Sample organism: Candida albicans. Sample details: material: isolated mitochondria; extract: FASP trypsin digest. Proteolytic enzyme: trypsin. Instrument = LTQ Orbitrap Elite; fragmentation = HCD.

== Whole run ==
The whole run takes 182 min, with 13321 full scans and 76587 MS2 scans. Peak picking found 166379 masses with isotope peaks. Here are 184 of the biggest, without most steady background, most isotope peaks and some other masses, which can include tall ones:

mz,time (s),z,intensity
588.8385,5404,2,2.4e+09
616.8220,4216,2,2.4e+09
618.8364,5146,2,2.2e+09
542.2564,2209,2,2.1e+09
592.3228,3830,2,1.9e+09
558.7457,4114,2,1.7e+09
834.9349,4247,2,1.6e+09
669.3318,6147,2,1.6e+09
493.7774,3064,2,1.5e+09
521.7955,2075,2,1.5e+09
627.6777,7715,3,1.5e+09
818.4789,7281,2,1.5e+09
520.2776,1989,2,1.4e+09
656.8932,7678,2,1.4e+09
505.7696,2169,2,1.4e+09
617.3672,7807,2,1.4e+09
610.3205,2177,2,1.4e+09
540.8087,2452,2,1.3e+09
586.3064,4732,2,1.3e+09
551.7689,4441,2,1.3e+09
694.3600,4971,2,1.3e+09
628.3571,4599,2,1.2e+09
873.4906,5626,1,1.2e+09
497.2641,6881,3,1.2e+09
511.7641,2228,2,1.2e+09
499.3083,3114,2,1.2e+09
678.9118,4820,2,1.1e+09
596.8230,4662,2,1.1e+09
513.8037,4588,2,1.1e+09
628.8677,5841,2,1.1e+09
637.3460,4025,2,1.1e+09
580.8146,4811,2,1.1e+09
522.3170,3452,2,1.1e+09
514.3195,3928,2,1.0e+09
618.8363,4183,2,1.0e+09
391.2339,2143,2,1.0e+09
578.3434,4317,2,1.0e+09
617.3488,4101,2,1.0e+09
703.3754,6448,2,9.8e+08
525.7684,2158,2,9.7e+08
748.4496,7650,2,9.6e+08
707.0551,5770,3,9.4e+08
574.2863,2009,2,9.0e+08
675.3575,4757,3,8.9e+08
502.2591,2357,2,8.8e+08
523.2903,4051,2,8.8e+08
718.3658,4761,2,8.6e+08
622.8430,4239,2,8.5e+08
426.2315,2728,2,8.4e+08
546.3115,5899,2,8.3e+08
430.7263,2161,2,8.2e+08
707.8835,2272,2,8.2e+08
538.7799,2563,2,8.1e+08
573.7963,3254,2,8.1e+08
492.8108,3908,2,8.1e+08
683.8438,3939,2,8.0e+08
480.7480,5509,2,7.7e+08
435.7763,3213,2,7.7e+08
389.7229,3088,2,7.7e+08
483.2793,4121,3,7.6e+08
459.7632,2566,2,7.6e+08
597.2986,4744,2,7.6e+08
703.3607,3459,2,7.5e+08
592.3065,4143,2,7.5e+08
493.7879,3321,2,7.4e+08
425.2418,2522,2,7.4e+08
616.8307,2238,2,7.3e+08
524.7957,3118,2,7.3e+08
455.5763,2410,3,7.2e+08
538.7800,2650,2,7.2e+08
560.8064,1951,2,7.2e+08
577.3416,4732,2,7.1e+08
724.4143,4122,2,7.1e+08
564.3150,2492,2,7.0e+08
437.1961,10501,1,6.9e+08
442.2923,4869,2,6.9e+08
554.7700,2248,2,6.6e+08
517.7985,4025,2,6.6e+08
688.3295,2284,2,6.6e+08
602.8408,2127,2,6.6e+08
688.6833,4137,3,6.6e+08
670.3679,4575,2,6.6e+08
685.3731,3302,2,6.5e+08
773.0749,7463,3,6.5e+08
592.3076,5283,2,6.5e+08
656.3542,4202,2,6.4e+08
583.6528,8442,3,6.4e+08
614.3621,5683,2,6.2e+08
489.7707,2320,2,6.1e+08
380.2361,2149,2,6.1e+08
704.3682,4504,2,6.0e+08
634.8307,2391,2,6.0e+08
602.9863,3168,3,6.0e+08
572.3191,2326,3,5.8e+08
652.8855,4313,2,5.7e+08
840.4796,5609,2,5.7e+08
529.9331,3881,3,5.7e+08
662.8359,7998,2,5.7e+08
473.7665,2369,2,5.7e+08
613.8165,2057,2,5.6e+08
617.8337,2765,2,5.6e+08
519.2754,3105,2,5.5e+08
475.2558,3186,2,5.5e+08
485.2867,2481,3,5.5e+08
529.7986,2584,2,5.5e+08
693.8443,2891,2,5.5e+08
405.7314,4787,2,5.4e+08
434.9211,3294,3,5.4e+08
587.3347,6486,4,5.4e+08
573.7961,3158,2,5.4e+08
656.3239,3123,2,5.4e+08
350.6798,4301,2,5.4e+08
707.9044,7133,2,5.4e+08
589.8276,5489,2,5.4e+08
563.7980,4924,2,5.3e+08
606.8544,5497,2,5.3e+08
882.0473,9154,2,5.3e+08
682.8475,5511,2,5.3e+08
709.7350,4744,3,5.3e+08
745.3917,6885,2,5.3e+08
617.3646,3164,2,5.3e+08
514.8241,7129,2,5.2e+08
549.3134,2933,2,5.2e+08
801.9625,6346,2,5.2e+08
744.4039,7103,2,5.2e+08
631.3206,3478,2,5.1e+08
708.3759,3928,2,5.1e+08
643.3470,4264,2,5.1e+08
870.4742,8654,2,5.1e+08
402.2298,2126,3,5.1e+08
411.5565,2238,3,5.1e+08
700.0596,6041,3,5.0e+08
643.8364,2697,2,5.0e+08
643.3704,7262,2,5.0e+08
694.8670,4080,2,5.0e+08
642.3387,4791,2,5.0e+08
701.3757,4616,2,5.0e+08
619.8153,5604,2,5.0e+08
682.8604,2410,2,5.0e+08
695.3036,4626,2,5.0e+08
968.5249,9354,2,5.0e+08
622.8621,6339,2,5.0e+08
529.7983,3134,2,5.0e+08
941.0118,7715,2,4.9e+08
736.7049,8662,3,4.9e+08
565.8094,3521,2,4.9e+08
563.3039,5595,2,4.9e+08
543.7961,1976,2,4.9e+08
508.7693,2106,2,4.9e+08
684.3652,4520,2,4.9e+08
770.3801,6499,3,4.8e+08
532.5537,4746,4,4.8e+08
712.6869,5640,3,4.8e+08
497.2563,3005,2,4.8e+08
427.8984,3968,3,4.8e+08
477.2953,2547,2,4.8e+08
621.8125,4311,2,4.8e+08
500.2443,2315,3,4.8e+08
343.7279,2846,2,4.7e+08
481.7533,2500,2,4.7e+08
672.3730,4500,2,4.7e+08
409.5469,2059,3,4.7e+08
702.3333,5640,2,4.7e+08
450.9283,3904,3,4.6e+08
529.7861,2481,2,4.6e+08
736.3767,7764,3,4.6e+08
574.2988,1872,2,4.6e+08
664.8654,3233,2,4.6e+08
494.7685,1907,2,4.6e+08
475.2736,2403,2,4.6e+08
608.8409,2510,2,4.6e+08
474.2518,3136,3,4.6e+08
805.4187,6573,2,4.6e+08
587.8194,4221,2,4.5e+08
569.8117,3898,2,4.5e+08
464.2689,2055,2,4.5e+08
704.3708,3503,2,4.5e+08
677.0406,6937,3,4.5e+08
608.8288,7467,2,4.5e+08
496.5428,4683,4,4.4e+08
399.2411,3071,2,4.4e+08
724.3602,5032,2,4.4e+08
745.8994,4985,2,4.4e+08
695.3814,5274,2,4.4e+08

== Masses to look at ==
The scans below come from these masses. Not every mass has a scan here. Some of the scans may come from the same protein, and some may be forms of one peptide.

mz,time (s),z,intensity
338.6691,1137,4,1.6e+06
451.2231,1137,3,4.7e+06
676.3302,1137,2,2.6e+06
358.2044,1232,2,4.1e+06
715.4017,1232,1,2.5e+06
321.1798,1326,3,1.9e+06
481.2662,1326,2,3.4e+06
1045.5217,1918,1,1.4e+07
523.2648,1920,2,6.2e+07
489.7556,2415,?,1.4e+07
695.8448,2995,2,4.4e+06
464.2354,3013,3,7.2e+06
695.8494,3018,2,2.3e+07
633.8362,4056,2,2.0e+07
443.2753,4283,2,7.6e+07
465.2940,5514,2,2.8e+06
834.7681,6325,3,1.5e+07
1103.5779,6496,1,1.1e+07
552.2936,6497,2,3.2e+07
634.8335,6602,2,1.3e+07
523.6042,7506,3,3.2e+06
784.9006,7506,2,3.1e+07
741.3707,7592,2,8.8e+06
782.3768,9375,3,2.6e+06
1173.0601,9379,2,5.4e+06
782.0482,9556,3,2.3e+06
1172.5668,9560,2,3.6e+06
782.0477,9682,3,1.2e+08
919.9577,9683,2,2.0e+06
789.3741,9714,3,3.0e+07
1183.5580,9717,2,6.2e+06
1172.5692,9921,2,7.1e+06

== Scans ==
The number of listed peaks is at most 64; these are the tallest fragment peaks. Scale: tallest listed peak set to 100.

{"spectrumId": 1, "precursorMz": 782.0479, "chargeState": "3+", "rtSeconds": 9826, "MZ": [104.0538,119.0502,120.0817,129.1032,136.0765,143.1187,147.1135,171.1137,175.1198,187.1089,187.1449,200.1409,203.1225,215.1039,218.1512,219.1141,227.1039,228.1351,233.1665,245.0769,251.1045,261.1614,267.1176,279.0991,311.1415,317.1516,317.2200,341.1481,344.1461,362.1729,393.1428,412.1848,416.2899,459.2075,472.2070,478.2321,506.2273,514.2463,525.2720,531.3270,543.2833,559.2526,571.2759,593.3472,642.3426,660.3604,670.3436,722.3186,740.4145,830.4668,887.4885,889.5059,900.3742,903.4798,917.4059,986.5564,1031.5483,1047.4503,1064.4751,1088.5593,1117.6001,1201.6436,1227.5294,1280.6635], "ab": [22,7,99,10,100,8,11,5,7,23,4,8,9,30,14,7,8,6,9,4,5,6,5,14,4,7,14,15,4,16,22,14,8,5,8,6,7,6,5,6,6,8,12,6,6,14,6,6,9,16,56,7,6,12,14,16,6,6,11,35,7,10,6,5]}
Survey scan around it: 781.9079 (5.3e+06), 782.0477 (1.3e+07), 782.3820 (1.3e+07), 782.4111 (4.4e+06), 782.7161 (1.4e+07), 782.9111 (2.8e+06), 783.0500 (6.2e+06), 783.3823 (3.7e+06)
Rank 1: YDNLPENAFYMVGGIEDVVAK - 99%
Source protein: ATP synthase subunit beta (ATP2, A0A1D8PKZ9)
Fragment assignments: y1 (147.1135), y2 (218.1512), y3 (317.2200), y4 (416.2899), y6 (660.3604), y8 (830.4668), y9 (887.4885), y10 (986.5564), y11 (1117.6001), y12 (1280.6635), b2 (279.0991), b3 (393.1428), b4 (506.2273), b8 (917.4059), b9 (1064.4751), b10 (1227.5294), y1-H2O (129.1032), y2-H2O (200.1409), b8-NH3 (900.3742), b9-NH3 (1047.4503), a2 (251.1045), a4 (478.2321), internal GI-CO (143.1187), internal GI (171.1137), internal DV-CO (187.1089), internal DV (215.1039), internal AF (219.1141), internal PE (227.1039), internal NL (228.1351), internal ED (245.0769), internal FY (311.1415), internal PEN (341.1481), internal EDV (344.1461), internal PENA (412.1848), internal PENAF (559.2526), internal PENAFY (722.3186), immonium M (104.0538), immonium F (120.0817), immonium Y (136.0765)

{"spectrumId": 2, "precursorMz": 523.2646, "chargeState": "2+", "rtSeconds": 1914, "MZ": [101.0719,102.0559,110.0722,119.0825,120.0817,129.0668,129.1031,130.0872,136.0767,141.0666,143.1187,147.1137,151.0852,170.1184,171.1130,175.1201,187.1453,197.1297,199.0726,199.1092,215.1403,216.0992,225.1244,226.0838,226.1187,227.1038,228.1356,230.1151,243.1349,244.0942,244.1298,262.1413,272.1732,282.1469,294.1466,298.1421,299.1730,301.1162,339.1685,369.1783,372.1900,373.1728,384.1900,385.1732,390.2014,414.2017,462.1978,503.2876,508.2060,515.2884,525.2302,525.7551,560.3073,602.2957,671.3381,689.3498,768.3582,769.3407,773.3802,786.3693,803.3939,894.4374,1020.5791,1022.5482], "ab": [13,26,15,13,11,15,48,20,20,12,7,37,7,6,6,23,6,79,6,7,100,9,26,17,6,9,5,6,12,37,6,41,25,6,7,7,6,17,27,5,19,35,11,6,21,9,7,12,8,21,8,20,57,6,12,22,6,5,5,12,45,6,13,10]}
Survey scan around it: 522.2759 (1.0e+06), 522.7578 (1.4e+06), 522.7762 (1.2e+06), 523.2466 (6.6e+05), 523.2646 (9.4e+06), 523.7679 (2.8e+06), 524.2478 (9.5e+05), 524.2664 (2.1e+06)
Rank 1: ELNEGLQDK - 99%
Source protein: Oleate-induced peroxisomal protein POX18 (CAALFM_C301420CA, Q5AJ84)
Fragment assignments: y1 (147.1137), y2 (262.1413), y3 (390.2014), y4 (503.2876), y5 (560.3073), y6 (689.3498), y7 (803.3939), b2 (243.1349), y1-H2O (129.1031), y1-NH3 (130.0872), y2-H2O (244.1298), y3-H2O (372.1900), y3-NH3 (373.1728), y6-H2O (671.3381), y7-NH3 (786.3693), b2-H2O (225.1244), b3-H2O (339.1685), b5-H2O (525.2302), a1 (102.0559), a2 (215.1403), internal GL-CO (143.1187), internal GL (171.1130), internal NE-CO (216.0992), internal NE-H2O (226.0838), internal LN (228.1356), internal NE (244.0942), internal GLQ (299.1730), internal NEG (301.1162), internal LNEG (414.2017), immonium Q (101.0719)

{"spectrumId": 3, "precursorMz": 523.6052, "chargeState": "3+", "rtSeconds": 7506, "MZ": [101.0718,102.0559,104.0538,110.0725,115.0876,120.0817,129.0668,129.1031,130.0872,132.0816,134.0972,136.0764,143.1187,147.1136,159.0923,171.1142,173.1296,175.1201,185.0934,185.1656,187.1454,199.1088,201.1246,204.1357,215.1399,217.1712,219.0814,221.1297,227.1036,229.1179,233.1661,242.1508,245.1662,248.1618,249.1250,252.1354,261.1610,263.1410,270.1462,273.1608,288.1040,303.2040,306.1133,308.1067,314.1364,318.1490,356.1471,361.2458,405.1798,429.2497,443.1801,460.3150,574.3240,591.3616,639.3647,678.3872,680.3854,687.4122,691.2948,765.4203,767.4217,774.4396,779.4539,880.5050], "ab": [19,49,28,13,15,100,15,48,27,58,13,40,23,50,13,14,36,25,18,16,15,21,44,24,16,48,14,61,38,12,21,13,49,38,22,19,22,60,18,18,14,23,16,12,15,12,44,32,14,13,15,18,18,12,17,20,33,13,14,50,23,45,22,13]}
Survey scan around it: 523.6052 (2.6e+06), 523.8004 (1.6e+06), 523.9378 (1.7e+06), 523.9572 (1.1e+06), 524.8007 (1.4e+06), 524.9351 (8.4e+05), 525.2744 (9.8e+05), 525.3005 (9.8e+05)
Rank 1: TFSPEEISSMVLTK - 99%
Source protein: Heat shock protein HSP70 (HSP70, P41797)
Fragment assignments: y1 (147.1136), y2 (248.1618), y3 (361.2458), y4 (460.3150), y5 (591.3616), y6 (678.3872), y7 (765.4203), b2 (249.1250), b6 (691.2948), y1-H2O (129.1031), y1-NH3 (130.0872), y5-NH3 (574.3240), b3-H2O (318.1490), a2 (221.1297), internal SSM-H2O (288.1040), internal SSM (306.1133), internal SPE (314.1364), internal PEE (356.1471), internal SSMV (405.1798), internal SPEE (443.1801), immonium E (102.0559), immonium M (104.0538), immonium F (120.0817)

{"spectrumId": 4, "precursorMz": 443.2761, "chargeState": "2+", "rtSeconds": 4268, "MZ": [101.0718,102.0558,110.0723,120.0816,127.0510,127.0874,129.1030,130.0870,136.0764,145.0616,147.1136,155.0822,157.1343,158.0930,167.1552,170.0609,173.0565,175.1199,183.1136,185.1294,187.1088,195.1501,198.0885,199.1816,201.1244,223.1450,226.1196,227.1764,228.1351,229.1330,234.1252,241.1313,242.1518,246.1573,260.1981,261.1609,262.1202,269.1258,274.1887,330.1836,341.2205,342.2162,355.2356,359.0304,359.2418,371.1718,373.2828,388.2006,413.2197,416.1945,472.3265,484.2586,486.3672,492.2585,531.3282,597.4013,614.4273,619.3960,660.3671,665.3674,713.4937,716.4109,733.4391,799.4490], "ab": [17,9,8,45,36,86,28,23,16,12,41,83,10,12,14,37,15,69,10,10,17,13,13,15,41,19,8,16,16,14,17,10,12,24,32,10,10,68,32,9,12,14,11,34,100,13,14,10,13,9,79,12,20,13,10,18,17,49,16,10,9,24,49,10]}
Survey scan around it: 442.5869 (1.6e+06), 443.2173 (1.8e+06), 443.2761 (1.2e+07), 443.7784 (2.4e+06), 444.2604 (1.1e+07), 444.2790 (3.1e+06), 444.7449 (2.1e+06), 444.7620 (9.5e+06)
Rank 1: GDVQLLLK - 75% / GDVQLILK - 15%
Source protein: Oleate-induced peroxisomal protein POX18 (CAALFM_C301420CA, Q5AJ84)
Fragment assignments (first sequence): y1 (147.1136), y2 (260.1981), y3 (373.2828), y4 (486.3672), y5 (614.4273), y6 (713.4937), b2 (173.0565), y1-H2O (129.1030), y1-NH3 (130.0870), y5-NH3 (597.4013), a2 (145.0616), immonium Q (101.0718)

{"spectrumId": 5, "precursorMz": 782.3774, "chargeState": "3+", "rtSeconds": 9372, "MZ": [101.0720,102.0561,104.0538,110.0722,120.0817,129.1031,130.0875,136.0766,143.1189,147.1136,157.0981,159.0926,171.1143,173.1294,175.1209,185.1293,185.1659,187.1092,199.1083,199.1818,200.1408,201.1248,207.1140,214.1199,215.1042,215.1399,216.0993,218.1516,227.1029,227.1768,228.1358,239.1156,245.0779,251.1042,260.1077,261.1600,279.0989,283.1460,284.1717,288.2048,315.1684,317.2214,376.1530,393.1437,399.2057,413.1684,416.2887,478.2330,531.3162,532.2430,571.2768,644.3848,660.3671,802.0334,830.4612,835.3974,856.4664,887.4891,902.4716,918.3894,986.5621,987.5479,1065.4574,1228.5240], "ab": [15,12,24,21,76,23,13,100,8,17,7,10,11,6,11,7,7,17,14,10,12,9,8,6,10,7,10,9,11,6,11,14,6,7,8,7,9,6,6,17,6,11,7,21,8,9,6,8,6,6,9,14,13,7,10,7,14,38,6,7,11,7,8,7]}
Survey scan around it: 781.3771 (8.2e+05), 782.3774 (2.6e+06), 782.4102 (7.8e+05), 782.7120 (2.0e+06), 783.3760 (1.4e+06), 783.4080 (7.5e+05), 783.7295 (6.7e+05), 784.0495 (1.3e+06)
Against scan 1, this peptide measures about 0.99 Da heavier. Recurring here: scan 1's y1, y2, y3, y4, y6, y8, y9 and y10. Shifted by that mass: scan 1's b8 to 918.3894, b9 to 1065.4574, b10 to 1228.5240.
Rank 1: YDNLPEN(+0.98)AFYMVGGIEDVVAK - 90%
Source protein: ATP synthase subunit beta (ATP2, A0A1D8PKZ9)
Fragment assignments: y1 (147.1136), y2 (218.1516), y3 (317.2214), y4 (416.2887), y5 (531.3162), y6 (660.3671), y8 (830.4612), y9 (887.4891), y10 (986.5621), b2 (279.0989), b3 (393.1437), b8 (918.3894), b9 (1065.4574), b10 (1228.5240), y1-H2O (129.1031), y1-NH3 (130.0875), y2-H2O (200.1408), y2-NH3 (201.1248), a2 (251.1042), internal GI-CO (143.1189), internal VG (157.0981), internal GI (171.1143), internal DV-CO (187.1092), internal PE-CO (199.1083), internal VGG (214.1199), internal DV (215.1042), internal PE (227.1029), internal NL (228.1358), internal EN(+0.98) (245.0779), internal PEN(+0.98)A (413.1684), immonium E (102.0561), immonium M (104.0538), immonium F (120.0817), immonium Y (136.0766)

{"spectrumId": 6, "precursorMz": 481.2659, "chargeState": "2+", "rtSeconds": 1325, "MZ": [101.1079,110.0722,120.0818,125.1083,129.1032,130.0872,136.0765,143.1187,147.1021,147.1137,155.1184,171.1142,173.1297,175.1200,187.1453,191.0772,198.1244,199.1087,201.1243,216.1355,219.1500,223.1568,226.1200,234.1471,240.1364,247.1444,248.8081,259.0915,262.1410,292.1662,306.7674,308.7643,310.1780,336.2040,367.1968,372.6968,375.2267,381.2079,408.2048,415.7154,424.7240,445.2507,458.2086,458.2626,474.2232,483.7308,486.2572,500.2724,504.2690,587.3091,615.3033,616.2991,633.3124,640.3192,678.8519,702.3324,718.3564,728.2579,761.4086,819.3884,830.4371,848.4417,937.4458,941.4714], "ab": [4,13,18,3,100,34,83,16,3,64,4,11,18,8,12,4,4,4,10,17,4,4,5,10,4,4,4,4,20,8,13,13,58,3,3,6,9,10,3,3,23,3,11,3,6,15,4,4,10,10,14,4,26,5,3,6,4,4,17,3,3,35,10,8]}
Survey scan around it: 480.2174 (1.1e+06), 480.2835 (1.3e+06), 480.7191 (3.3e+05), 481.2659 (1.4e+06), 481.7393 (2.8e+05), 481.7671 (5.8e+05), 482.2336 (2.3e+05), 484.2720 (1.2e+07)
Rank 1: LSKEEIDK - 99%
Source protein: Heat shock protein HSP70 (HSP70, P41797)
Fragment assignments: y1 (147.1137), y2 (262.1410), y3 (375.2267), y4 (504.2690), y5 (633.3124), y6 (761.4086), y6++ (381.2079), y7 (848.4417), y7++ (424.7240), b2 (201.1243), b4 (458.2626), b5 (587.3091), y1-H2O (129.1032), y1-NH3 (130.0872), y4-H2O (486.2572), y5-H2O (615.3033), y6-NH3++ (372.6968), y7-H2O (830.4371), y7-H2O++ (415.7154), a2 (173.1297), internal SKEE (474.2232), internal KEEI (500.2724), immonium K (101.1079)

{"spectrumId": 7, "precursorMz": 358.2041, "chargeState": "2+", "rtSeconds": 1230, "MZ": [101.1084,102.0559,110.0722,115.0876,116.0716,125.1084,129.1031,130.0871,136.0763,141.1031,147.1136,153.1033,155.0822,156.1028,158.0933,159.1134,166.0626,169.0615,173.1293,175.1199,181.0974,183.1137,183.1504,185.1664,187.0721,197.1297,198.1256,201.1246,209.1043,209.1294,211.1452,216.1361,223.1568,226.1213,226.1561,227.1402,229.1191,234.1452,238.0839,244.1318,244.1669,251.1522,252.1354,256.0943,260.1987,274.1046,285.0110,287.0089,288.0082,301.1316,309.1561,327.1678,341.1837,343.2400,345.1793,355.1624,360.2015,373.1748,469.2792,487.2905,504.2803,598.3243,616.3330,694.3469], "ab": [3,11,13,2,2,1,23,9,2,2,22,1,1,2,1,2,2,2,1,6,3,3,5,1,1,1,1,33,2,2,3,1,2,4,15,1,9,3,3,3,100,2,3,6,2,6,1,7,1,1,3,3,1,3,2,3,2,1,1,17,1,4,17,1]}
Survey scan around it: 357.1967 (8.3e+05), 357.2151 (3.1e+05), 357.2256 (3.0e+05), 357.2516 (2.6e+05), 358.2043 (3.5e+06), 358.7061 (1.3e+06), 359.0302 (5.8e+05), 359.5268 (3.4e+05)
Rank 1: VEGSVPK - 99%
Source protein: Oleate-induced peroxisomal protein POX18 (CAALFM_C301420CA, Q5AJ84)
Fragment assignments: y1 (147.1136), y2 (244.1669), y3 (343.2400), y5 (487.2905), y6 (616.3330), b2 (229.1191), b4 (373.1748), y1-H2O (129.1031), y1-NH3 (130.0871), y2-H2O (226.1561), y2-NH3 (227.1402), y5-H2O (469.2792), y6-H2O (598.3243), b4-H2O (355.1624), a2 (201.1246), a4 (345.1793), internal EG-H2O (169.0615), internal EG (187.0721), internal VP (197.1297), internal GSV-H2O (226.1213), internal GSV (244.1318), internal EGS-H2O (256.0943), internal EGS (274.1046), internal GSVP (341.1837), immonium K (101.1084), immonium E (102.0559)

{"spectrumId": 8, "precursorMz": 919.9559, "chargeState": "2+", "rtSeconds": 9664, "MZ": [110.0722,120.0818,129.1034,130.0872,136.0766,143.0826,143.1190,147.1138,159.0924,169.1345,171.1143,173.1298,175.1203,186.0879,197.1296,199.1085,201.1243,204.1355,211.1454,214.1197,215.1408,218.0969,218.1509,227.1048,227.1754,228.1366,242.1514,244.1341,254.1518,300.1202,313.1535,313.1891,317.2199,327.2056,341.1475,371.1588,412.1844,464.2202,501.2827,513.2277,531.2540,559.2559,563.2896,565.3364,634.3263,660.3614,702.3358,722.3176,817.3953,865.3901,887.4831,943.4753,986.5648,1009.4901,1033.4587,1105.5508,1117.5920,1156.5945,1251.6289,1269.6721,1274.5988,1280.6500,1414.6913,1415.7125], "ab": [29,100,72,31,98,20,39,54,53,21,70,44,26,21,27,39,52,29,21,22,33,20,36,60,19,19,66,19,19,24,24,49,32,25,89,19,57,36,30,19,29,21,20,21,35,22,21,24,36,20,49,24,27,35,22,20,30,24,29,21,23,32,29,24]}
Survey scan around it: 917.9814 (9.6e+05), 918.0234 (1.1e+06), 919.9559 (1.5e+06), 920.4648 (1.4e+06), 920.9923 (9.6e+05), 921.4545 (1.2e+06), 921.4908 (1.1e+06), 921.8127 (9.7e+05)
Relative to scan 1, the neutral mass is about 505.22 Da lighter. The two peak together, so the shorter may have broken off the longer in the ion source. Shared peaks include scan 1's y1, y2, y3, y6, y9, y10, y11 and y12. Shifted by that mass: scan 1's b8 to 412.1844 (b4 here), b9 to 559.2559 (b5 here), b10 to 722.3176 (b6 here).
Rank 1: PENAFYMVGGIEDVVAK - 99%
Source protein: ATP synthase subunit beta (ATP2, A0A1D8PKZ9)
Fragment assignments: y1 (147.1138), y2 (218.1509), y3 (317.2199), y6 (660.3614), y9 (887.4831), y10 (986.5648), y11 (1117.5920), y12 (1280.6500), b2 (227.1048), b3 (341.1475), b4 (412.1844), b5 (559.2559), b6 (722.3176), y1-H2O (129.1034), y1-NH3 (130.0872), y2-NH3 (201.1243), a2 (199.1085), a3 (313.1535), internal VGG (214.1197), internal GGI (228.1366), internal VGGI (327.2056), immonium F (120.0818), immonium Y (136.0766)

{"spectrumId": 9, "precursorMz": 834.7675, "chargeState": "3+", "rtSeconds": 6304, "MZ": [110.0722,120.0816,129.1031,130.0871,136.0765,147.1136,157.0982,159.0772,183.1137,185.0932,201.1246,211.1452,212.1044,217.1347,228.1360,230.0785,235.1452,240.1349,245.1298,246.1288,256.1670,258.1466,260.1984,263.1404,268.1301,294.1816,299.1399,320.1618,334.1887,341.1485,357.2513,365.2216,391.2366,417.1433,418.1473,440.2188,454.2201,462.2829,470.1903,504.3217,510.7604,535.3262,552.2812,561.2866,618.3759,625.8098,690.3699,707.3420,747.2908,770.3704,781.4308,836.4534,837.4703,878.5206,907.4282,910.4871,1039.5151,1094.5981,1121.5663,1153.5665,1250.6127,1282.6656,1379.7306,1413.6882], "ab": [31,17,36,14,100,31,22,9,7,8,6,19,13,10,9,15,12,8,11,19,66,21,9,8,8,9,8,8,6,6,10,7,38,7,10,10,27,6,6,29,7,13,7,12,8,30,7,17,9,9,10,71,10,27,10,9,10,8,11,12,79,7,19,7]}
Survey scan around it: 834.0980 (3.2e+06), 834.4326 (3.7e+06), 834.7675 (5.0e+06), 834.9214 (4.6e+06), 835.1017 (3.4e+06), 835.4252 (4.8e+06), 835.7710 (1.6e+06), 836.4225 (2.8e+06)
Rank 1: not identified

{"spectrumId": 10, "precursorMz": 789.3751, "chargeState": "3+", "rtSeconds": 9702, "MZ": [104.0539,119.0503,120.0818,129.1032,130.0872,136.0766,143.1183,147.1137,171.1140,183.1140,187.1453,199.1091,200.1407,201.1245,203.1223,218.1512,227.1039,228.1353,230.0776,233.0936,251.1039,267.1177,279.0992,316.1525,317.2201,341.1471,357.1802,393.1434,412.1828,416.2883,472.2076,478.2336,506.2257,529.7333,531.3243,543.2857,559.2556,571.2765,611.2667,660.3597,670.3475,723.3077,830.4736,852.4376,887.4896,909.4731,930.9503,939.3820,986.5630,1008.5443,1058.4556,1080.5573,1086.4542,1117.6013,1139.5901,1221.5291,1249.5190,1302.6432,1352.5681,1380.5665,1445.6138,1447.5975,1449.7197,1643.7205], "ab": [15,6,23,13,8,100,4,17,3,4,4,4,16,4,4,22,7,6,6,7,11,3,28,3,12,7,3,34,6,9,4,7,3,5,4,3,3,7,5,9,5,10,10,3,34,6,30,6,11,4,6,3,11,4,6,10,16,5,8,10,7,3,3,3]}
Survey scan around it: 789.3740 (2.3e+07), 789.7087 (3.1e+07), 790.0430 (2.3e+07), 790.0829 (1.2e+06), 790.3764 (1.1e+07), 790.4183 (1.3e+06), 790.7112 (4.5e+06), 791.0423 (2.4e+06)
Against scan 1, the neutral mass is about 21.98 Da heavier. The peaks in common include scan 1's y2, y3, y4, y6, y8, y9, y10 and y11. Shifted by that mass: that scan's b8 to 939.3820, b9 to 1086.4542, b10 to 1249.5190.
Rank 1: YDNLPENAFYMVGGIEDVVAK with a sodium ion in place of a proton (+21.982 Da); the site is not settled - 90%
Source protein: ATP synthase subunit beta (ATP2, A0A1D8PKZ9)
Fragment assignments: y1 (147.1137), y2 (218.1512), y3 (317.2201), y4 (416.2883), y5 (531.3243), y6 (660.3597), y8 (830.4736), y9 (887.4896), y10 (986.5630), y11 (1117.6013), y17++ (930.9503), b2 (279.0992), b3 (393.1434), b4 (506.2257), b8 (939.3820), b9 (1086.4542), b10 (1249.5190), b11 (1380.5665), y1-H2O (129.1032), y1-NH3 (130.0872), y2-H2O (200.1407), y2-NH3 (201.1245), a2 (251.1039), a4 (478.2336), a9 (1058.4556), a10 (1221.5291), a11 (1352.5681), internal GI-CO (143.1183), internal GI (171.1140), internal NL (228.1353), internal DN (230.0776), internal GGIE (357.1802), immonium M (104.0539), immonium F (120.0818), immonium Y (136.0766)

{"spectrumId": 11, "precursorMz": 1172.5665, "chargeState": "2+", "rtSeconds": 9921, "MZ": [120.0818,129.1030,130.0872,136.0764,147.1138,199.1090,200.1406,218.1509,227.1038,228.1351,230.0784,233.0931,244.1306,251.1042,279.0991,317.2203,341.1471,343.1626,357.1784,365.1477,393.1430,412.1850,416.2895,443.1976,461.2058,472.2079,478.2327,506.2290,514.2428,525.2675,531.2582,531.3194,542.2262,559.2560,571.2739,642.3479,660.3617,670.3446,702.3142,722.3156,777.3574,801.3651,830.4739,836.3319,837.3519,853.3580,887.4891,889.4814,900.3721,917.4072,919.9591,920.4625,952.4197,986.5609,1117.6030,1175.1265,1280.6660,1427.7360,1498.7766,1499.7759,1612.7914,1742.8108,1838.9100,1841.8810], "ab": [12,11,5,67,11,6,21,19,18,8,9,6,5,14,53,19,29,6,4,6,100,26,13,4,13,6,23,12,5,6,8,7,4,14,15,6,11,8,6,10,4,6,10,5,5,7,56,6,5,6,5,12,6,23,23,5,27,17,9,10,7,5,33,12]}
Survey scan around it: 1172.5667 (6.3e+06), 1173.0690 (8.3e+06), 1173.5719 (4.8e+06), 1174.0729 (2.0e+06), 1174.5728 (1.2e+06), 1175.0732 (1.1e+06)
Same neutral mass as scan 1, in a different charge state, but 2 min later. Shared peaks include that scan's y3, y4, y6, y8, y9, y10, y11 and y12.
Rank 1: YDNLPENAFYMVGGIEDVVAK - 99%
Source protein: ATP synthase subunit beta (ATP2, A0A1D8PKZ9)
Fragment assignments: y1 (147.1138), y2 (218.1509), y3 (317.2203), y4 (416.2895), y5 (531.3194), y6 (660.3617), y8 (830.4739), y9 (887.4891), y10 (986.5609), y11 (1117.6030), y12 (1280.6660), y13 (1427.7360), y14 (1498.7766), y17 (1838.9100), y17++ (919.9591), b2 (279.0991), b3 (393.1430), b4 (506.2290), b8 (917.4072), y1-H2O (129.1030), y1-NH3 (130.0872), y2-H2O (200.1406), y6-H2O (642.3479), b8-NH3 (900.3721), a2 (251.1042), a3 (365.1477), a4 (478.2327), internal PE-CO (199.1090), internal PE (227.1038), internal NL (228.1351), internal DN (230.0784), internal PEN (341.1471), internal DNL (343.1626), internal GGIE (357.1784), internal PENA (412.1850), internal PENAF (559.2560), internal PENAFY (722.3156), immonium F (120.0818), immonium Y (136.0764), y14 M+1 (1499.7759)

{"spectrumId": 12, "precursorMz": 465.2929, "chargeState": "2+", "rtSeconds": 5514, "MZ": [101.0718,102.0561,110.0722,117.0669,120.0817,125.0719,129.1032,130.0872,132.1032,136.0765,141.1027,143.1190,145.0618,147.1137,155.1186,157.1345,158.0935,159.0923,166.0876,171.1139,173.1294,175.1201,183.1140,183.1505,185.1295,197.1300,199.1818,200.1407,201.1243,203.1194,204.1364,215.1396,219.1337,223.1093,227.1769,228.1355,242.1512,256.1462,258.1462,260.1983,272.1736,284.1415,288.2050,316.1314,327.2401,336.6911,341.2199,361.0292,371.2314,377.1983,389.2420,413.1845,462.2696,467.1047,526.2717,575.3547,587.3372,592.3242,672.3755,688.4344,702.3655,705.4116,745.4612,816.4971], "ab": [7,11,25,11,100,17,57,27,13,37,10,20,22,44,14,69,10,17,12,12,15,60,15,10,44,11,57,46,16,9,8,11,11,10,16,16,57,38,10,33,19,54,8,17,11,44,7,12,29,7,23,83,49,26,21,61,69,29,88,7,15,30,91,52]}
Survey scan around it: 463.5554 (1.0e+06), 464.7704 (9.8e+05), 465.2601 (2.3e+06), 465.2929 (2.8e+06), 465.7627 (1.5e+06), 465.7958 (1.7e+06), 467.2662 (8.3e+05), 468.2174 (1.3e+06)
Rank 1: LAGLLSSLR - 99%
Source protein: Uncharacterized protein (CAALFM_C306710WA, A0A1D8PKK4)
Fragment assignments: y1 (175.1201), y2 (288.2050), y4 (462.2696), y5 (575.3547), y6 (688.4344), y7 (745.4612), y8 (816.4971), b2 (185.1295), b3 (242.1512), y1-NH3 (158.0935), a2 (157.1345), internal GLLS (371.2314)

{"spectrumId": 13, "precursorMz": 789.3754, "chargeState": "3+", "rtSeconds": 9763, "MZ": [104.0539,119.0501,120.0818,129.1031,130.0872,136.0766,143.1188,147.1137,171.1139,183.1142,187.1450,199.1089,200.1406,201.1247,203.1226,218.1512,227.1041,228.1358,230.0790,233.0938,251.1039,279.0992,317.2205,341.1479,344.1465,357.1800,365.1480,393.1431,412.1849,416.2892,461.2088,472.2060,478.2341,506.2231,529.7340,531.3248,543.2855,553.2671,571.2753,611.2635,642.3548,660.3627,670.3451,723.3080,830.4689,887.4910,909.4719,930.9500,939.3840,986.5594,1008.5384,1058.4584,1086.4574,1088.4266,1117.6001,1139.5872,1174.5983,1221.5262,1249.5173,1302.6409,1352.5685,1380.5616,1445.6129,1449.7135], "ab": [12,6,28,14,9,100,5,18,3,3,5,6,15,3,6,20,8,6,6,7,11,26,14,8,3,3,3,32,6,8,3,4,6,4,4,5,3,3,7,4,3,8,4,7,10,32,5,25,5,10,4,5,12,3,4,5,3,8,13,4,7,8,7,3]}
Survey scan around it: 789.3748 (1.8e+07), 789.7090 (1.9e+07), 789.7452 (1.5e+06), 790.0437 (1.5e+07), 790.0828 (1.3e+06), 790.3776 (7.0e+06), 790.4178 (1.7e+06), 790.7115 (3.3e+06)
The same precursor as scan 10. Shared peaks include scan 10's y3, y4, y6, y8, y9, y10, y11 and y17++.
Rank 1: YDNLPENAFYMVGGIEDVVAK plus a sodium ion in place of a proton (+21.982 Da), site not determined - 90%
Source protein: ATP synthase subunit beta (ATP2, A0A1D8PKZ9)
Fragment assignments: y1 (147.1137), y2 (218.1512), y3 (317.2205), y4 (416.2892), y6 (660.3627), y8 (830.4689), y9 (887.4910), y10 (986.5594), y11 (1117.6001), y17++ (930.9500), b2 (279.0992), b3 (393.1431), b4 (506.2231), b8 (939.3840), b9 (1086.4574), b10 (1249.5173), b11 (1380.5616), y1-H2O (129.1031), y1-NH3 (130.0872), y2-H2O (200.1406), y2-NH3 (201.1247), y6-H2O (642.3548), a2 (251.1039), a3 (365.1480), a4 (478.2341), a9 (1058.4584), a10 (1221.5262), a11 (1352.5685), internal GI-CO (143.1188), internal GI (171.1139), internal NL (228.1358), internal DN (230.0790), internal EDV (344.1465), internal GGIE (357.1800), immonium M (104.0539), immonium F (120.0818), immonium Y (136.0766)

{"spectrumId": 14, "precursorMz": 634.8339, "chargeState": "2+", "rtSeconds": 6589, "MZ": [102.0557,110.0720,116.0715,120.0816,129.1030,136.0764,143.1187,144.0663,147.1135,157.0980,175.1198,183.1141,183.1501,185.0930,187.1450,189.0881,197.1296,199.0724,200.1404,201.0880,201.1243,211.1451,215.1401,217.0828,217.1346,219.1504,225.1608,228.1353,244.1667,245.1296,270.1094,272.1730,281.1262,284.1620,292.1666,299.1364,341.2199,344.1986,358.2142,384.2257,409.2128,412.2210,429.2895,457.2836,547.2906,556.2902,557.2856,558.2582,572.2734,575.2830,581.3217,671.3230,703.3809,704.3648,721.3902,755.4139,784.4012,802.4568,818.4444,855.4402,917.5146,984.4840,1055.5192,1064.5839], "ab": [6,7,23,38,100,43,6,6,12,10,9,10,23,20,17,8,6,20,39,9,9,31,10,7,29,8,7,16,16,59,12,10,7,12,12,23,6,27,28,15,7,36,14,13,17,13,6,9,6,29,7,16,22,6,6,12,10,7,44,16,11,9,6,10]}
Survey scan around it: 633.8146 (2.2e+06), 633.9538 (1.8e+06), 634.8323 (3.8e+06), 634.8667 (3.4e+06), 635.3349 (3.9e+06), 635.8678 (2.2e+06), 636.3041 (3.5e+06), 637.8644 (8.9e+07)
Rank 1: NLLQEVYFDK - 99%
Source protein: F-actin-capping protein subunit beta (CAALFM_C401950WA, Q5AMP9)
Fragment assignments: y1 (147.1135), y3 (409.2128), y4 (572.2734), b2 (228.1353), b3 (341.2199), y1-H2O (129.1030), a2 (200.1404), immonium E (102.0557), immonium F (120.0816), immonium Y (136.0764)

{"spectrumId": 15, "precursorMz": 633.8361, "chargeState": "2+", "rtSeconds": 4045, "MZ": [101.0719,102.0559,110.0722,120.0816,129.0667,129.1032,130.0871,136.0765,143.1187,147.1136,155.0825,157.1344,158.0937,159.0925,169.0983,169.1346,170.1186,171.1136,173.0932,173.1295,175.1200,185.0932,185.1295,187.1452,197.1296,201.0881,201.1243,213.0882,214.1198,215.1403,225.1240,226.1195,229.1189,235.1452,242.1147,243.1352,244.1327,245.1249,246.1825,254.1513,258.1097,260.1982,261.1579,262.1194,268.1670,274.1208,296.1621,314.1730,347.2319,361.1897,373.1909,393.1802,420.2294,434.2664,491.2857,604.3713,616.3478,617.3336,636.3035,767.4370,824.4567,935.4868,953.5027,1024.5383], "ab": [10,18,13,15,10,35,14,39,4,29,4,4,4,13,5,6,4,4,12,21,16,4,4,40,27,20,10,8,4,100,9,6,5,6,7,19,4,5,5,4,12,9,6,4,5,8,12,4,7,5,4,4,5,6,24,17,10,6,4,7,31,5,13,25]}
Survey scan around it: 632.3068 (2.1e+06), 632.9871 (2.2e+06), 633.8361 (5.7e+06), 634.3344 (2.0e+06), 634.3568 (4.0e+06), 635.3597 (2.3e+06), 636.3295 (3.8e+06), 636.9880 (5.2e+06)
Rank 1: EIAEGYLGSTVK - 99%
Source protein: Heat shock protein HSP70 (HSP70, P41797)
Fragment assignments: y1 (147.1136), y2 (246.1825), y3 (347.2319), y4 (434.2664), y5 (491.2857), y6 (604.3713), y7 (767.4370), y8 (824.4567), y9 (953.5027), y10 (1024.5383), b2 (243.1352), b3 (314.1730), y1-H2O (129.1032), y1-NH3 (130.0871), y9-H2O (935.4868), b2-H2O (225.1240), b3-H2O (296.1621), a1 (102.0559), a2 (215.1403), internal LG-CO (143.1187), internal IA-CO (157.1344), internal LG (171.1136), internal AE-CO (173.0932), internal TV-CO (173.1295), internal IA (185.1295), internal AE (201.0881), internal TV (201.1243), internal AEG (258.1097), immonium Y (136.0765)

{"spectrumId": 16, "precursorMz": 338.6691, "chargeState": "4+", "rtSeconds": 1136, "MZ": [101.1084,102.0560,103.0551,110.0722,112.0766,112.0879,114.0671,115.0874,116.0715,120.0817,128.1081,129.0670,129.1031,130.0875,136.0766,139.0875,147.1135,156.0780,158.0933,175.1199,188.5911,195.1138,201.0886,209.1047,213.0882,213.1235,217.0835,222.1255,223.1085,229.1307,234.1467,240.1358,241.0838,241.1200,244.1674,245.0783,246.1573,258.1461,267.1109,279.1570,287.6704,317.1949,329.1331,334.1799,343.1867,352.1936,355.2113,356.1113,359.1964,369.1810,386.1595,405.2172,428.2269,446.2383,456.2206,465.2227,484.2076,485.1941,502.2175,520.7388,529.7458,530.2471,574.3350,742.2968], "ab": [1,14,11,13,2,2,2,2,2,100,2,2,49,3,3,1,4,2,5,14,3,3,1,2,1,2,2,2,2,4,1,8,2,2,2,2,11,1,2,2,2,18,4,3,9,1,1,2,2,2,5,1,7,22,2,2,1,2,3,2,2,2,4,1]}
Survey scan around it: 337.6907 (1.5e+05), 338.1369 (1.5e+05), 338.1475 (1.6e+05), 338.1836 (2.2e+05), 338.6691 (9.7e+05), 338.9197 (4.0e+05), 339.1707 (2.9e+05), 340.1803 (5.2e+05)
Rank 1: FKEEDEKEAAR - 99%
Source protein: Heat shock protein HSP70 (HSP70, P41797)
Fragment assignments: y1 (175.1199), y2 (246.1573), y3 (317.1949), y4 (446.2383), y5 (574.3350), y5++ (287.6704), y6++ (352.1936), b3 (405.2172), y1-NH3 (158.0933), y2-NH3 (229.1307), y4-H2O (428.2269), y5-NH3++ (279.1570), y6-H2O++ (343.1867), y8-H2O++ (465.2227), y9-H2O++ (529.7458), internal EA (201.0886), internal ED-CO (217.0835), internal KE-H2O (240.1358), internal ED (245.0783), internal KE (258.1461), internal KEED (502.2175), immonium K (101.1084), immonium E (102.0560), immonium R-NH3 (112.0879), immonium F (120.0817), y9-H2O++ M+1 (530.2471)

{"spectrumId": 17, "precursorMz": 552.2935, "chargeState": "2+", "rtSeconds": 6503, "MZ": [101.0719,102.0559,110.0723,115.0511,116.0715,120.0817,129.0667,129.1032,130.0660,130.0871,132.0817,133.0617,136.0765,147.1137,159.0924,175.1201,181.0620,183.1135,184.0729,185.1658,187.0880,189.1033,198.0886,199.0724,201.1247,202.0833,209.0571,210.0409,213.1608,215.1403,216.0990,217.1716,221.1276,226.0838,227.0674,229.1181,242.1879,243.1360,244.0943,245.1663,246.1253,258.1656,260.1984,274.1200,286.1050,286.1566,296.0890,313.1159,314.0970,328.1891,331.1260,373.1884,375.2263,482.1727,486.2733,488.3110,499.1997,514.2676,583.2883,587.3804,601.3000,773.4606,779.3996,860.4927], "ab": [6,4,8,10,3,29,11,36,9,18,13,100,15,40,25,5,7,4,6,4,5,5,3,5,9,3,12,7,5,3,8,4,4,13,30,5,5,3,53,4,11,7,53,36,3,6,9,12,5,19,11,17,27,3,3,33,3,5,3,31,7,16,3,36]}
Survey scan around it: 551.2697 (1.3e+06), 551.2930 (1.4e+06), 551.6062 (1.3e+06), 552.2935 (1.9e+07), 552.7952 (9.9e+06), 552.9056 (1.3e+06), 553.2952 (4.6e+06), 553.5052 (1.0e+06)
Rank 1: DQSWVLDLK - 99%
Source protein: Oleate-induced peroxisomal protein POX18 (CAALFM_C301420CA, Q5AJ84)
Fragment assignments: y1 (147.1137), y2 (260.1984), y3 (375.2263), y4 (488.3110), y5 (587.3804), y6 (773.4606), y7 (860.4927), b2 (244.0943), b3 (331.1260), y1-H2O (129.1032), y1-NH3 (130.0871), y2-H2O (242.1879), b2-H2O (226.0838), b2-NH3 (227.0674), b3-H2O (313.1159), b3-NH3 (314.0970), b4-H2O (499.1997), a2 (216.0990), internal VL-CO (185.1658), internal LD-CO (201.1247), internal VL (213.1608), internal LD (229.1181), internal SW-CO (246.1253), internal SW (274.1200), internal WV (286.1566), internal VLD (328.1891), internal SWV (373.1884), internal SWVL (486.2733), internal WVLD (514.2676), immonium Q (101.0719), immonium W (159.0924)

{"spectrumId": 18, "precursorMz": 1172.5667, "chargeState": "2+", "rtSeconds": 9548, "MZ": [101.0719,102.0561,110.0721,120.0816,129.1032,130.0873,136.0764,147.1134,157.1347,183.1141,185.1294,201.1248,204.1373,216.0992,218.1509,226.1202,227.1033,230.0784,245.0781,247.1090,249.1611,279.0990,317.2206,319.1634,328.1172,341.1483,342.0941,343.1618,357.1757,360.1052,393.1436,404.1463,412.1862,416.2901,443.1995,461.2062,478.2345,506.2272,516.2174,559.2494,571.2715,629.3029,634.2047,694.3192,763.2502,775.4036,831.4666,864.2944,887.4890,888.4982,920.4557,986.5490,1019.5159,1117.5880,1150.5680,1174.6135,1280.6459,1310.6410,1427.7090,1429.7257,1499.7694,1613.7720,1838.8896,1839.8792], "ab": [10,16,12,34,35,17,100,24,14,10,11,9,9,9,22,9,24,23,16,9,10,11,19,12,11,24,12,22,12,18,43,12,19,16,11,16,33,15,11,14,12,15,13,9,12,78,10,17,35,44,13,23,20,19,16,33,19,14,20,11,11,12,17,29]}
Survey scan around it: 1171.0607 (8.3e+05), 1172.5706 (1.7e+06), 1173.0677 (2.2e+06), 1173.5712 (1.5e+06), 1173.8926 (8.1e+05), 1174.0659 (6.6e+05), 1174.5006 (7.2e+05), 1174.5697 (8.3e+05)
The same precursor as scan 11, but 6 min earlier. Shared peaks include scan 11's y3, y4, y9, y10, y11, y12, y13 and y17.
Rank 1: YDNLPENAFYMVGGIEDVVAK - 99%
Source protein: ATP synthase subunit beta (ATP2, A0A1D8PKZ9)
Fragment assignments: y1 (147.1134), y2 (218.1509), y3 (317.2206), y4 (416.2901), y9 (887.4890), y10 (986.5490), y11 (1117.5880), y12 (1280.6459), y13 (1427.7090), y17 (1838.8896), b2 (279.0990), b3 (393.1436), b4 (506.2272), y1-H2O (129.1032), y1-NH3 (130.0873), y2-NH3 (201.1248), a4 (478.2345), internal PEN (341.1483), internal DNL (343.1618), internal GGIE (357.1757), internal PENA (412.1862), internal PENAF (559.2494), immonium E (102.0561), immonium F (120.0816), immonium Y (136.0764), y17 M+1 (1839.8792)

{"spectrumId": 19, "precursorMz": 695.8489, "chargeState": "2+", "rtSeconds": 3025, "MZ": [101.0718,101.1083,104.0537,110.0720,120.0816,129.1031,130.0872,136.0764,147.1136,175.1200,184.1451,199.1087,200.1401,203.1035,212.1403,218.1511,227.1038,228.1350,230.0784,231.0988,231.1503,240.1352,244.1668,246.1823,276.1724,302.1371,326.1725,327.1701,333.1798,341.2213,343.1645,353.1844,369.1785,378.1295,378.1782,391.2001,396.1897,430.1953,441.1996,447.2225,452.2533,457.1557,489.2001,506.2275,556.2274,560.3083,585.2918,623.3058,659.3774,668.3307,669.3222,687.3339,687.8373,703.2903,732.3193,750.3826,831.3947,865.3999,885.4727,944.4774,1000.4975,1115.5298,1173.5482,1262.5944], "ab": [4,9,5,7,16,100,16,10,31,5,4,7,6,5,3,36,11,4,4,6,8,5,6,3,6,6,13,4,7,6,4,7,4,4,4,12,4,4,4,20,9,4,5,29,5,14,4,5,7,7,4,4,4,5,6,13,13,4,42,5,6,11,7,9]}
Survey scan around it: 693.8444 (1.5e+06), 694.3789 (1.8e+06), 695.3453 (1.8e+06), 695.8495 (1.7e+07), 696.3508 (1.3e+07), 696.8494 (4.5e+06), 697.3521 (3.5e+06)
Rank 1: KFDDPEVINDAK - 99%
Source protein: Heat shock protein HSP70 (HSP70, P41797)
Fragment assignments: y1 (147.1136), y2 (218.1511), y3 (333.1798), y4 (447.2225), y5 (560.3083), y6 (659.3774), y8 (885.4727), y9 (1000.4975), y10 (1115.5298), y11 (1262.5944), b2 (276.1724), b3 (391.2001), b4 (506.2275), b6 (732.3193), b7 (831.3947), b8 (944.4774), b10 (1173.5482), y1-H2O (129.1031), y1-NH3 (130.0872), y2-H2O (200.1401), y4-NH3 (430.1953), b4-NH3 (489.2001), a1 (101.1083), precursor-NH3++ (687.3339), internal PE-CO (199.1087), internal PE (227.1038), internal IN (228.1350), internal ND (230.0784), internal PEV (326.1725), internal IND (343.1645), internal FDD (378.1295), internal DPEV (441.1996), internal DDPE (457.1557), internal PEVIND (668.3307), immonium F (120.0816), precursor-NH3++ M+1 (687.8373)

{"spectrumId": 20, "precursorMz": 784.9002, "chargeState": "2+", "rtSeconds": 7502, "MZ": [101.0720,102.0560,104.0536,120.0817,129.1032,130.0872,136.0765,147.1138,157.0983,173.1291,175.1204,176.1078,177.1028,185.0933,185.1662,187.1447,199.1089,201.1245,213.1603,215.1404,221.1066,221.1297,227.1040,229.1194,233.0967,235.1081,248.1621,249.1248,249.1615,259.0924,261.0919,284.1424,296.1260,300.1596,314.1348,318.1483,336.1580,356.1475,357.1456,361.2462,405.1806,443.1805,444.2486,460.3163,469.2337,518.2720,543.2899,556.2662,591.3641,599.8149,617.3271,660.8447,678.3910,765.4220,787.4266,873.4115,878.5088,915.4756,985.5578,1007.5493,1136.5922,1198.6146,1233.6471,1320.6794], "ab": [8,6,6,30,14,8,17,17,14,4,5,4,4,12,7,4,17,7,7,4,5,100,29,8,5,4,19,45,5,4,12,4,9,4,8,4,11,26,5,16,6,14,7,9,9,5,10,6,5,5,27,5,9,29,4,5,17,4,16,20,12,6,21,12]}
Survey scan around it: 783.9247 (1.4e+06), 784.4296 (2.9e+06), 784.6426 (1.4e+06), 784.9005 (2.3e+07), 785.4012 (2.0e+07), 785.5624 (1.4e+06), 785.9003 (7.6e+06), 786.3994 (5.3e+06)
Same neutral mass as scan 3, in a different charge state and at about the same time. Recurring here: scan 3's b2, y1, y2, y3, y4, y6 and y7.
Rank 1: TFSPEEISSMVLTK - 99%
Source protein: Heat shock protein HSP70 (HSP70, P41797)
Fragment assignments: y1 (147.1138), y2 (248.1621), y3 (361.2462), y4 (460.3163), y6 (678.3910), y7 (765.4220), y8 (878.5088), y9 (1007.5493), y10 (1136.5922), y11 (1233.6471), y11++ (617.3271), y12 (1320.6794), y12++ (660.8447), b2 (249.1248), b3 (336.1580), y1-H2O (129.1032), y1-NH3 (130.0872), b3-H2O (318.1483), b8-H2O (873.4115), a2 (221.1297), internal SP-CO (157.0983), internal IS-CO (173.1291), internal SP (185.0933), internal VL-CO (185.1662), internal LT-CO (187.1447), internal PE-CO (199.1089), internal IS (201.1245), internal VL (213.1603), internal LT (215.1404), internal PE (227.1040), internal FS (235.1081), internal EE (259.0924), internal SPE-H2O (296.1260), internal SPE (314.1348), internal PEE (356.1475), internal SSMV (405.1806), internal SPEE (443.1805), internal PEEI (469.2337), internal PEEIS (556.2662), immonium E (102.0560), immonium M (104.0536), immonium F (120.0817)

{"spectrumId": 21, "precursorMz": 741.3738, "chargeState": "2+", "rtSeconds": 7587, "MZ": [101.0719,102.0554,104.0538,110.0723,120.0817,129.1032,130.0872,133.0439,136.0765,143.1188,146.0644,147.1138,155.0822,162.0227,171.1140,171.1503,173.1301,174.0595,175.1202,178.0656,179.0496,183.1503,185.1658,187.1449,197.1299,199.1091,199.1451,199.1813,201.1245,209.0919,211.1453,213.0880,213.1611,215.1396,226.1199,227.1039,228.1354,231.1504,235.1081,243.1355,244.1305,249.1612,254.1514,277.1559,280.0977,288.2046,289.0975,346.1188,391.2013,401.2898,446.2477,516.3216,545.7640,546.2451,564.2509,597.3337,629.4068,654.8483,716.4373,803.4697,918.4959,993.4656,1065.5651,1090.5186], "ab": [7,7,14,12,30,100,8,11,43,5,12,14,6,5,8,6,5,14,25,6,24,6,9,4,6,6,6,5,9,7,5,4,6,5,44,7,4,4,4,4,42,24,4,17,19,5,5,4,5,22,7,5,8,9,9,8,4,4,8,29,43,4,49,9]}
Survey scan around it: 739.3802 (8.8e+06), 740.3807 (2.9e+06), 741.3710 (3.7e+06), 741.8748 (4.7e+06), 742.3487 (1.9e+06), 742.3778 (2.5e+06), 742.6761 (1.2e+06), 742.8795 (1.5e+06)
Rank 1: (+42.01)-MDKFDSSLDLIR - 99%
Source protein: F-actin-capping protein subunit beta (CAALFM_C401950WA, Q5AMP9)
Fragment assignments: y1 (175.1202), y2 (288.2046), y3 (401.2898), y4 (516.3216), y5 (629.4068), y6 (716.4373), y7 (803.4697), y8 (918.4959), y9 (1065.5651), y10++ (597.3337), y11++ (654.8483), b1 (174.0595), b4 (564.2509), b4-H2O (546.2451), a1 (146.0644), internal DKF (391.2013), immonium M (104.0538), immonium F (120.0817)

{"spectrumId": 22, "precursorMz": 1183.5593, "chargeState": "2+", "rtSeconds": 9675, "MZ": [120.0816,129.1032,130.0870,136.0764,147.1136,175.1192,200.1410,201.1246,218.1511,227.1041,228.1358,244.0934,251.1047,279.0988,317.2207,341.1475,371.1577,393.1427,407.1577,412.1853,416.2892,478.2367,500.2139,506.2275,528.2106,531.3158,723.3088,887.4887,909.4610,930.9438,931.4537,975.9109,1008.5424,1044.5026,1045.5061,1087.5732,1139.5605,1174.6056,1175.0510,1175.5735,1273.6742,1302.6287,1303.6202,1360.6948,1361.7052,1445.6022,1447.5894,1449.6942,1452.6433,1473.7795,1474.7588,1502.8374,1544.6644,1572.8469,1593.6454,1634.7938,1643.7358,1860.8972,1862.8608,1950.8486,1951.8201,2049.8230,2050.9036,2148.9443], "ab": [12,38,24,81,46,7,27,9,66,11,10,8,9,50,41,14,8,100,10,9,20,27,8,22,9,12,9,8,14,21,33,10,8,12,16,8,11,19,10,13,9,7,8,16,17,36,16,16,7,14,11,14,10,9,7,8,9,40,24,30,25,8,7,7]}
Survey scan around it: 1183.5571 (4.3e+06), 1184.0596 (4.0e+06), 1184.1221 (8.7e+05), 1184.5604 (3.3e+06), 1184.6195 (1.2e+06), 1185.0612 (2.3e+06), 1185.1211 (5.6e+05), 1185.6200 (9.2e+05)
Same neutral mass as scan 13, in a different charge state. A modification may sit on another residue here, which would move the fragments between the two sites. Recurring here: scan 13's b2, b3, b4, y1, y2, y3, y4 and y17++.
Rank 1: YDNLPENAFYMVGGIEDVVAK with a sodium ion in place of a proton (+21.982 Da) (unlocalised) - 90%
Source protein: ATP synthase subunit beta (ATP2, A0A1D8PKZ9)
Fragment assignments: y1 (147.1136), y2 (218.1511), y3 (317.2207), y4 (416.2892), y5 (531.3158), y9 (909.4610), y10 (1008.5424), y11 (1139.5605), y12 (1302.6287), y13 (1449.6942), y15 (1634.7938), y17 (1860.8972), y17++ (930.9438), y19++ (1044.5026), b2 (279.0988), b3 (393.1427), b4 (506.2275), b17 (1950.8486), b19 (2148.9443), y1-H2O (129.1032), y1-NH3 (130.0870), y2-H2O (200.1410), y2-NH3 (201.1246), a2 (251.1047), precursor-NH3++ (1175.0510), internal PE (227.1041), internal NL (228.1358), internal EN (244.0934), internal PEN (341.1475), internal PENA (412.1853), immonium F (120.0816), immonium Y (136.0764), y17++ M+1 (931.4537)

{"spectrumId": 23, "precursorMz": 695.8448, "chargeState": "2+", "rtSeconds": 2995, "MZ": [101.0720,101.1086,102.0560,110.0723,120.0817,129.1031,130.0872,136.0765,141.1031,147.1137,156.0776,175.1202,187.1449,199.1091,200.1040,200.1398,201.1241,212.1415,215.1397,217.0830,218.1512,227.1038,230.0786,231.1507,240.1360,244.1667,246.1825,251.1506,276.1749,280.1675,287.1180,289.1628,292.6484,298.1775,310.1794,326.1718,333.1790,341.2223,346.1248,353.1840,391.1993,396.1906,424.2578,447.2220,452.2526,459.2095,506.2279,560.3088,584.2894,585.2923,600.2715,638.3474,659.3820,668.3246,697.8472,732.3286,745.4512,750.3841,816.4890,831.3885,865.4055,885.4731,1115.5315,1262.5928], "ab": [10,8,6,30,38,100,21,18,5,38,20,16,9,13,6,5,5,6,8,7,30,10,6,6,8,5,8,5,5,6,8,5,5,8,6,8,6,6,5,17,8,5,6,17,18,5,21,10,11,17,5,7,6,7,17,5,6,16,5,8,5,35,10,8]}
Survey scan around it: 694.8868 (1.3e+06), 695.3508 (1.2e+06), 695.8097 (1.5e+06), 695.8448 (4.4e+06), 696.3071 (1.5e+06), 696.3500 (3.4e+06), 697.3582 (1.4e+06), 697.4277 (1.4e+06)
Same precursor as scan 19. Recurring here: that scan's y2, y3, y4, y5, y6, y8, y10 and y11.
Rank 1: KFDDPEVINDAK - 90%
Source protein: Heat shock protein HSP70 (HSP70, P41797)
Fragment assignments: y1 (147.1137), y2 (218.1512), y3 (333.1790), y4 (447.2220), y5 (560.3088), y6 (659.3820), y8 (885.4731), y10 (1115.5315), y11 (1262.5928), b2 (276.1749), b3 (391.1993), b4 (506.2279), b6 (732.3286), b7 (831.3885), y1-H2O (129.1031), y1-NH3 (130.0872), y2-H2O (200.1398), y2-NH3 (201.1241), a1 (101.1086), internal PEV (326.1718), internal PEVIND (668.3246), immonium E (102.0560), immonium F (120.0817)

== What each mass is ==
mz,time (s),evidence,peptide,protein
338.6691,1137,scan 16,FKEEDEKEAAR,HSP70
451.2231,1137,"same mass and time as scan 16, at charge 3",FKEEDEKEAAR,HSP70
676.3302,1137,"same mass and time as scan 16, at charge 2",FKEEDEKEAAR,HSP70
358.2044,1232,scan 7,VEGSVPK,Oleate-induced peroxisomal protein POX18 (Q5AJ84)
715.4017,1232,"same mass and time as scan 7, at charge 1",VEGSVPK,Oleate-induced peroxisomal protein POX18 (Q5AJ84)
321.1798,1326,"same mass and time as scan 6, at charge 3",LSKEEIDK,HSP70
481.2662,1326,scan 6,LSKEEIDK,HSP70
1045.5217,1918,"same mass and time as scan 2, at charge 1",ELNEGLQDK,Oleate-induced peroxisomal protein POX18 (Q5AJ84)
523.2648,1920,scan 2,ELNEGLQDK,Oleate-induced peroxisomal protein POX18 (Q5AJ84)
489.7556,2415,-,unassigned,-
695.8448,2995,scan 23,KFDDPEVINDAK,HSP70
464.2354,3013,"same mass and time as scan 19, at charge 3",KFDDPEVINDAK,HSP70
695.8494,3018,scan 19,KFDDPEVINDAK,HSP70
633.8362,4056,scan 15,EIAEGYLGSTVK,HSP70
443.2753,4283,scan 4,GDVQLLLK (I or L uncertain),Oleate-induced peroxisomal protein POX18 (Q5AJ84)
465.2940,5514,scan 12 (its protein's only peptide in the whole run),LAGLLSSLR,Uncharacterized protein (A0A1D8PKK4) (rests on one peptide)
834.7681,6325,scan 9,unassigned,-
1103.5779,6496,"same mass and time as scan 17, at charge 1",DQSWVLDLK,Oleate-induced peroxisomal protein POX18 (Q5AJ84)
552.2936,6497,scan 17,DQSWVLDLK,Oleate-induced peroxisomal protein POX18 (Q5AJ84)
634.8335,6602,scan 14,NLLQEVYFDK,F-actin-capping protein subunit beta (Q5AMP9)
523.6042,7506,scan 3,TFSPEEISSMVLTK,HSP70
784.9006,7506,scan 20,TFSPEEISSMVLTK,HSP70
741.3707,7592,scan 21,(+42.01)-MDKFDSSLDLIR,F-actin-capping protein subunit beta (Q5AMP9)
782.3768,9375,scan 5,YDNLPEN(+0.98)AFYMVGGIEDVVAK,ATP2
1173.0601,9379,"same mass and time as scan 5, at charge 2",YDNLPEN(+0.98)AFYMVGGIEDVVAK,ATP2
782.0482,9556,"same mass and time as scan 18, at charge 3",YDNLPENAFYMVGGIEDVVAK,ATP2
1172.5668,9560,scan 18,YDNLPENAFYMVGGIEDVVAK,ATP2
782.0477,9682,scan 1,YDNLPENAFYMVGGIEDVVAK,ATP2
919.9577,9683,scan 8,PENAFYMVGGIEDVVAK,ATP2
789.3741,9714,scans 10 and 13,"YDNLPENAFYMVGGIEDVVAK, carrying a sodium ion in place of a proton (+21.982 Da) at an undetermined site",ATP2
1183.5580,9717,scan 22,"YDNLPENAFYMVGGIEDVVAK plus a sodium ion in place of a proton (+21.982 Da), site not determined",ATP2
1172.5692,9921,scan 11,YDNLPENAFYMVGGIEDVVAK,ATP2

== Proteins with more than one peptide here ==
- Scans 1, 5, 8, 10, 11, 13, 18 and 22: 2 peptides of ATP synthase subunit beta (ATP2, A0A1D8PKZ9). These scans cover residues 475-495 of its 504 residues.
- Scans 2, 4, 7 and 17: 4 peptides of Oleate-induced peroxisomal protein POX18 (CAALFM_C301420CA, Q5AJ84). These scans cover residues 16-24, 49-57 and 65-79 of its 127 residues.
- Scans 3, 6, 15, 16, 19, 20 and 23: 5 peptides of Heat shock protein HSP70 (HSP70, P41797). These scans cover residues 75-86, 111-124, 127-138, 509-516 and 524-534 of its 656 residues.
- Scans 14 and 21: 2 peptides of F-actin-capping protein subunit beta (CAALFM_C401950WA, Q5AMP9). These scans cover residues 1-12 and 247-256 of its 291 residues.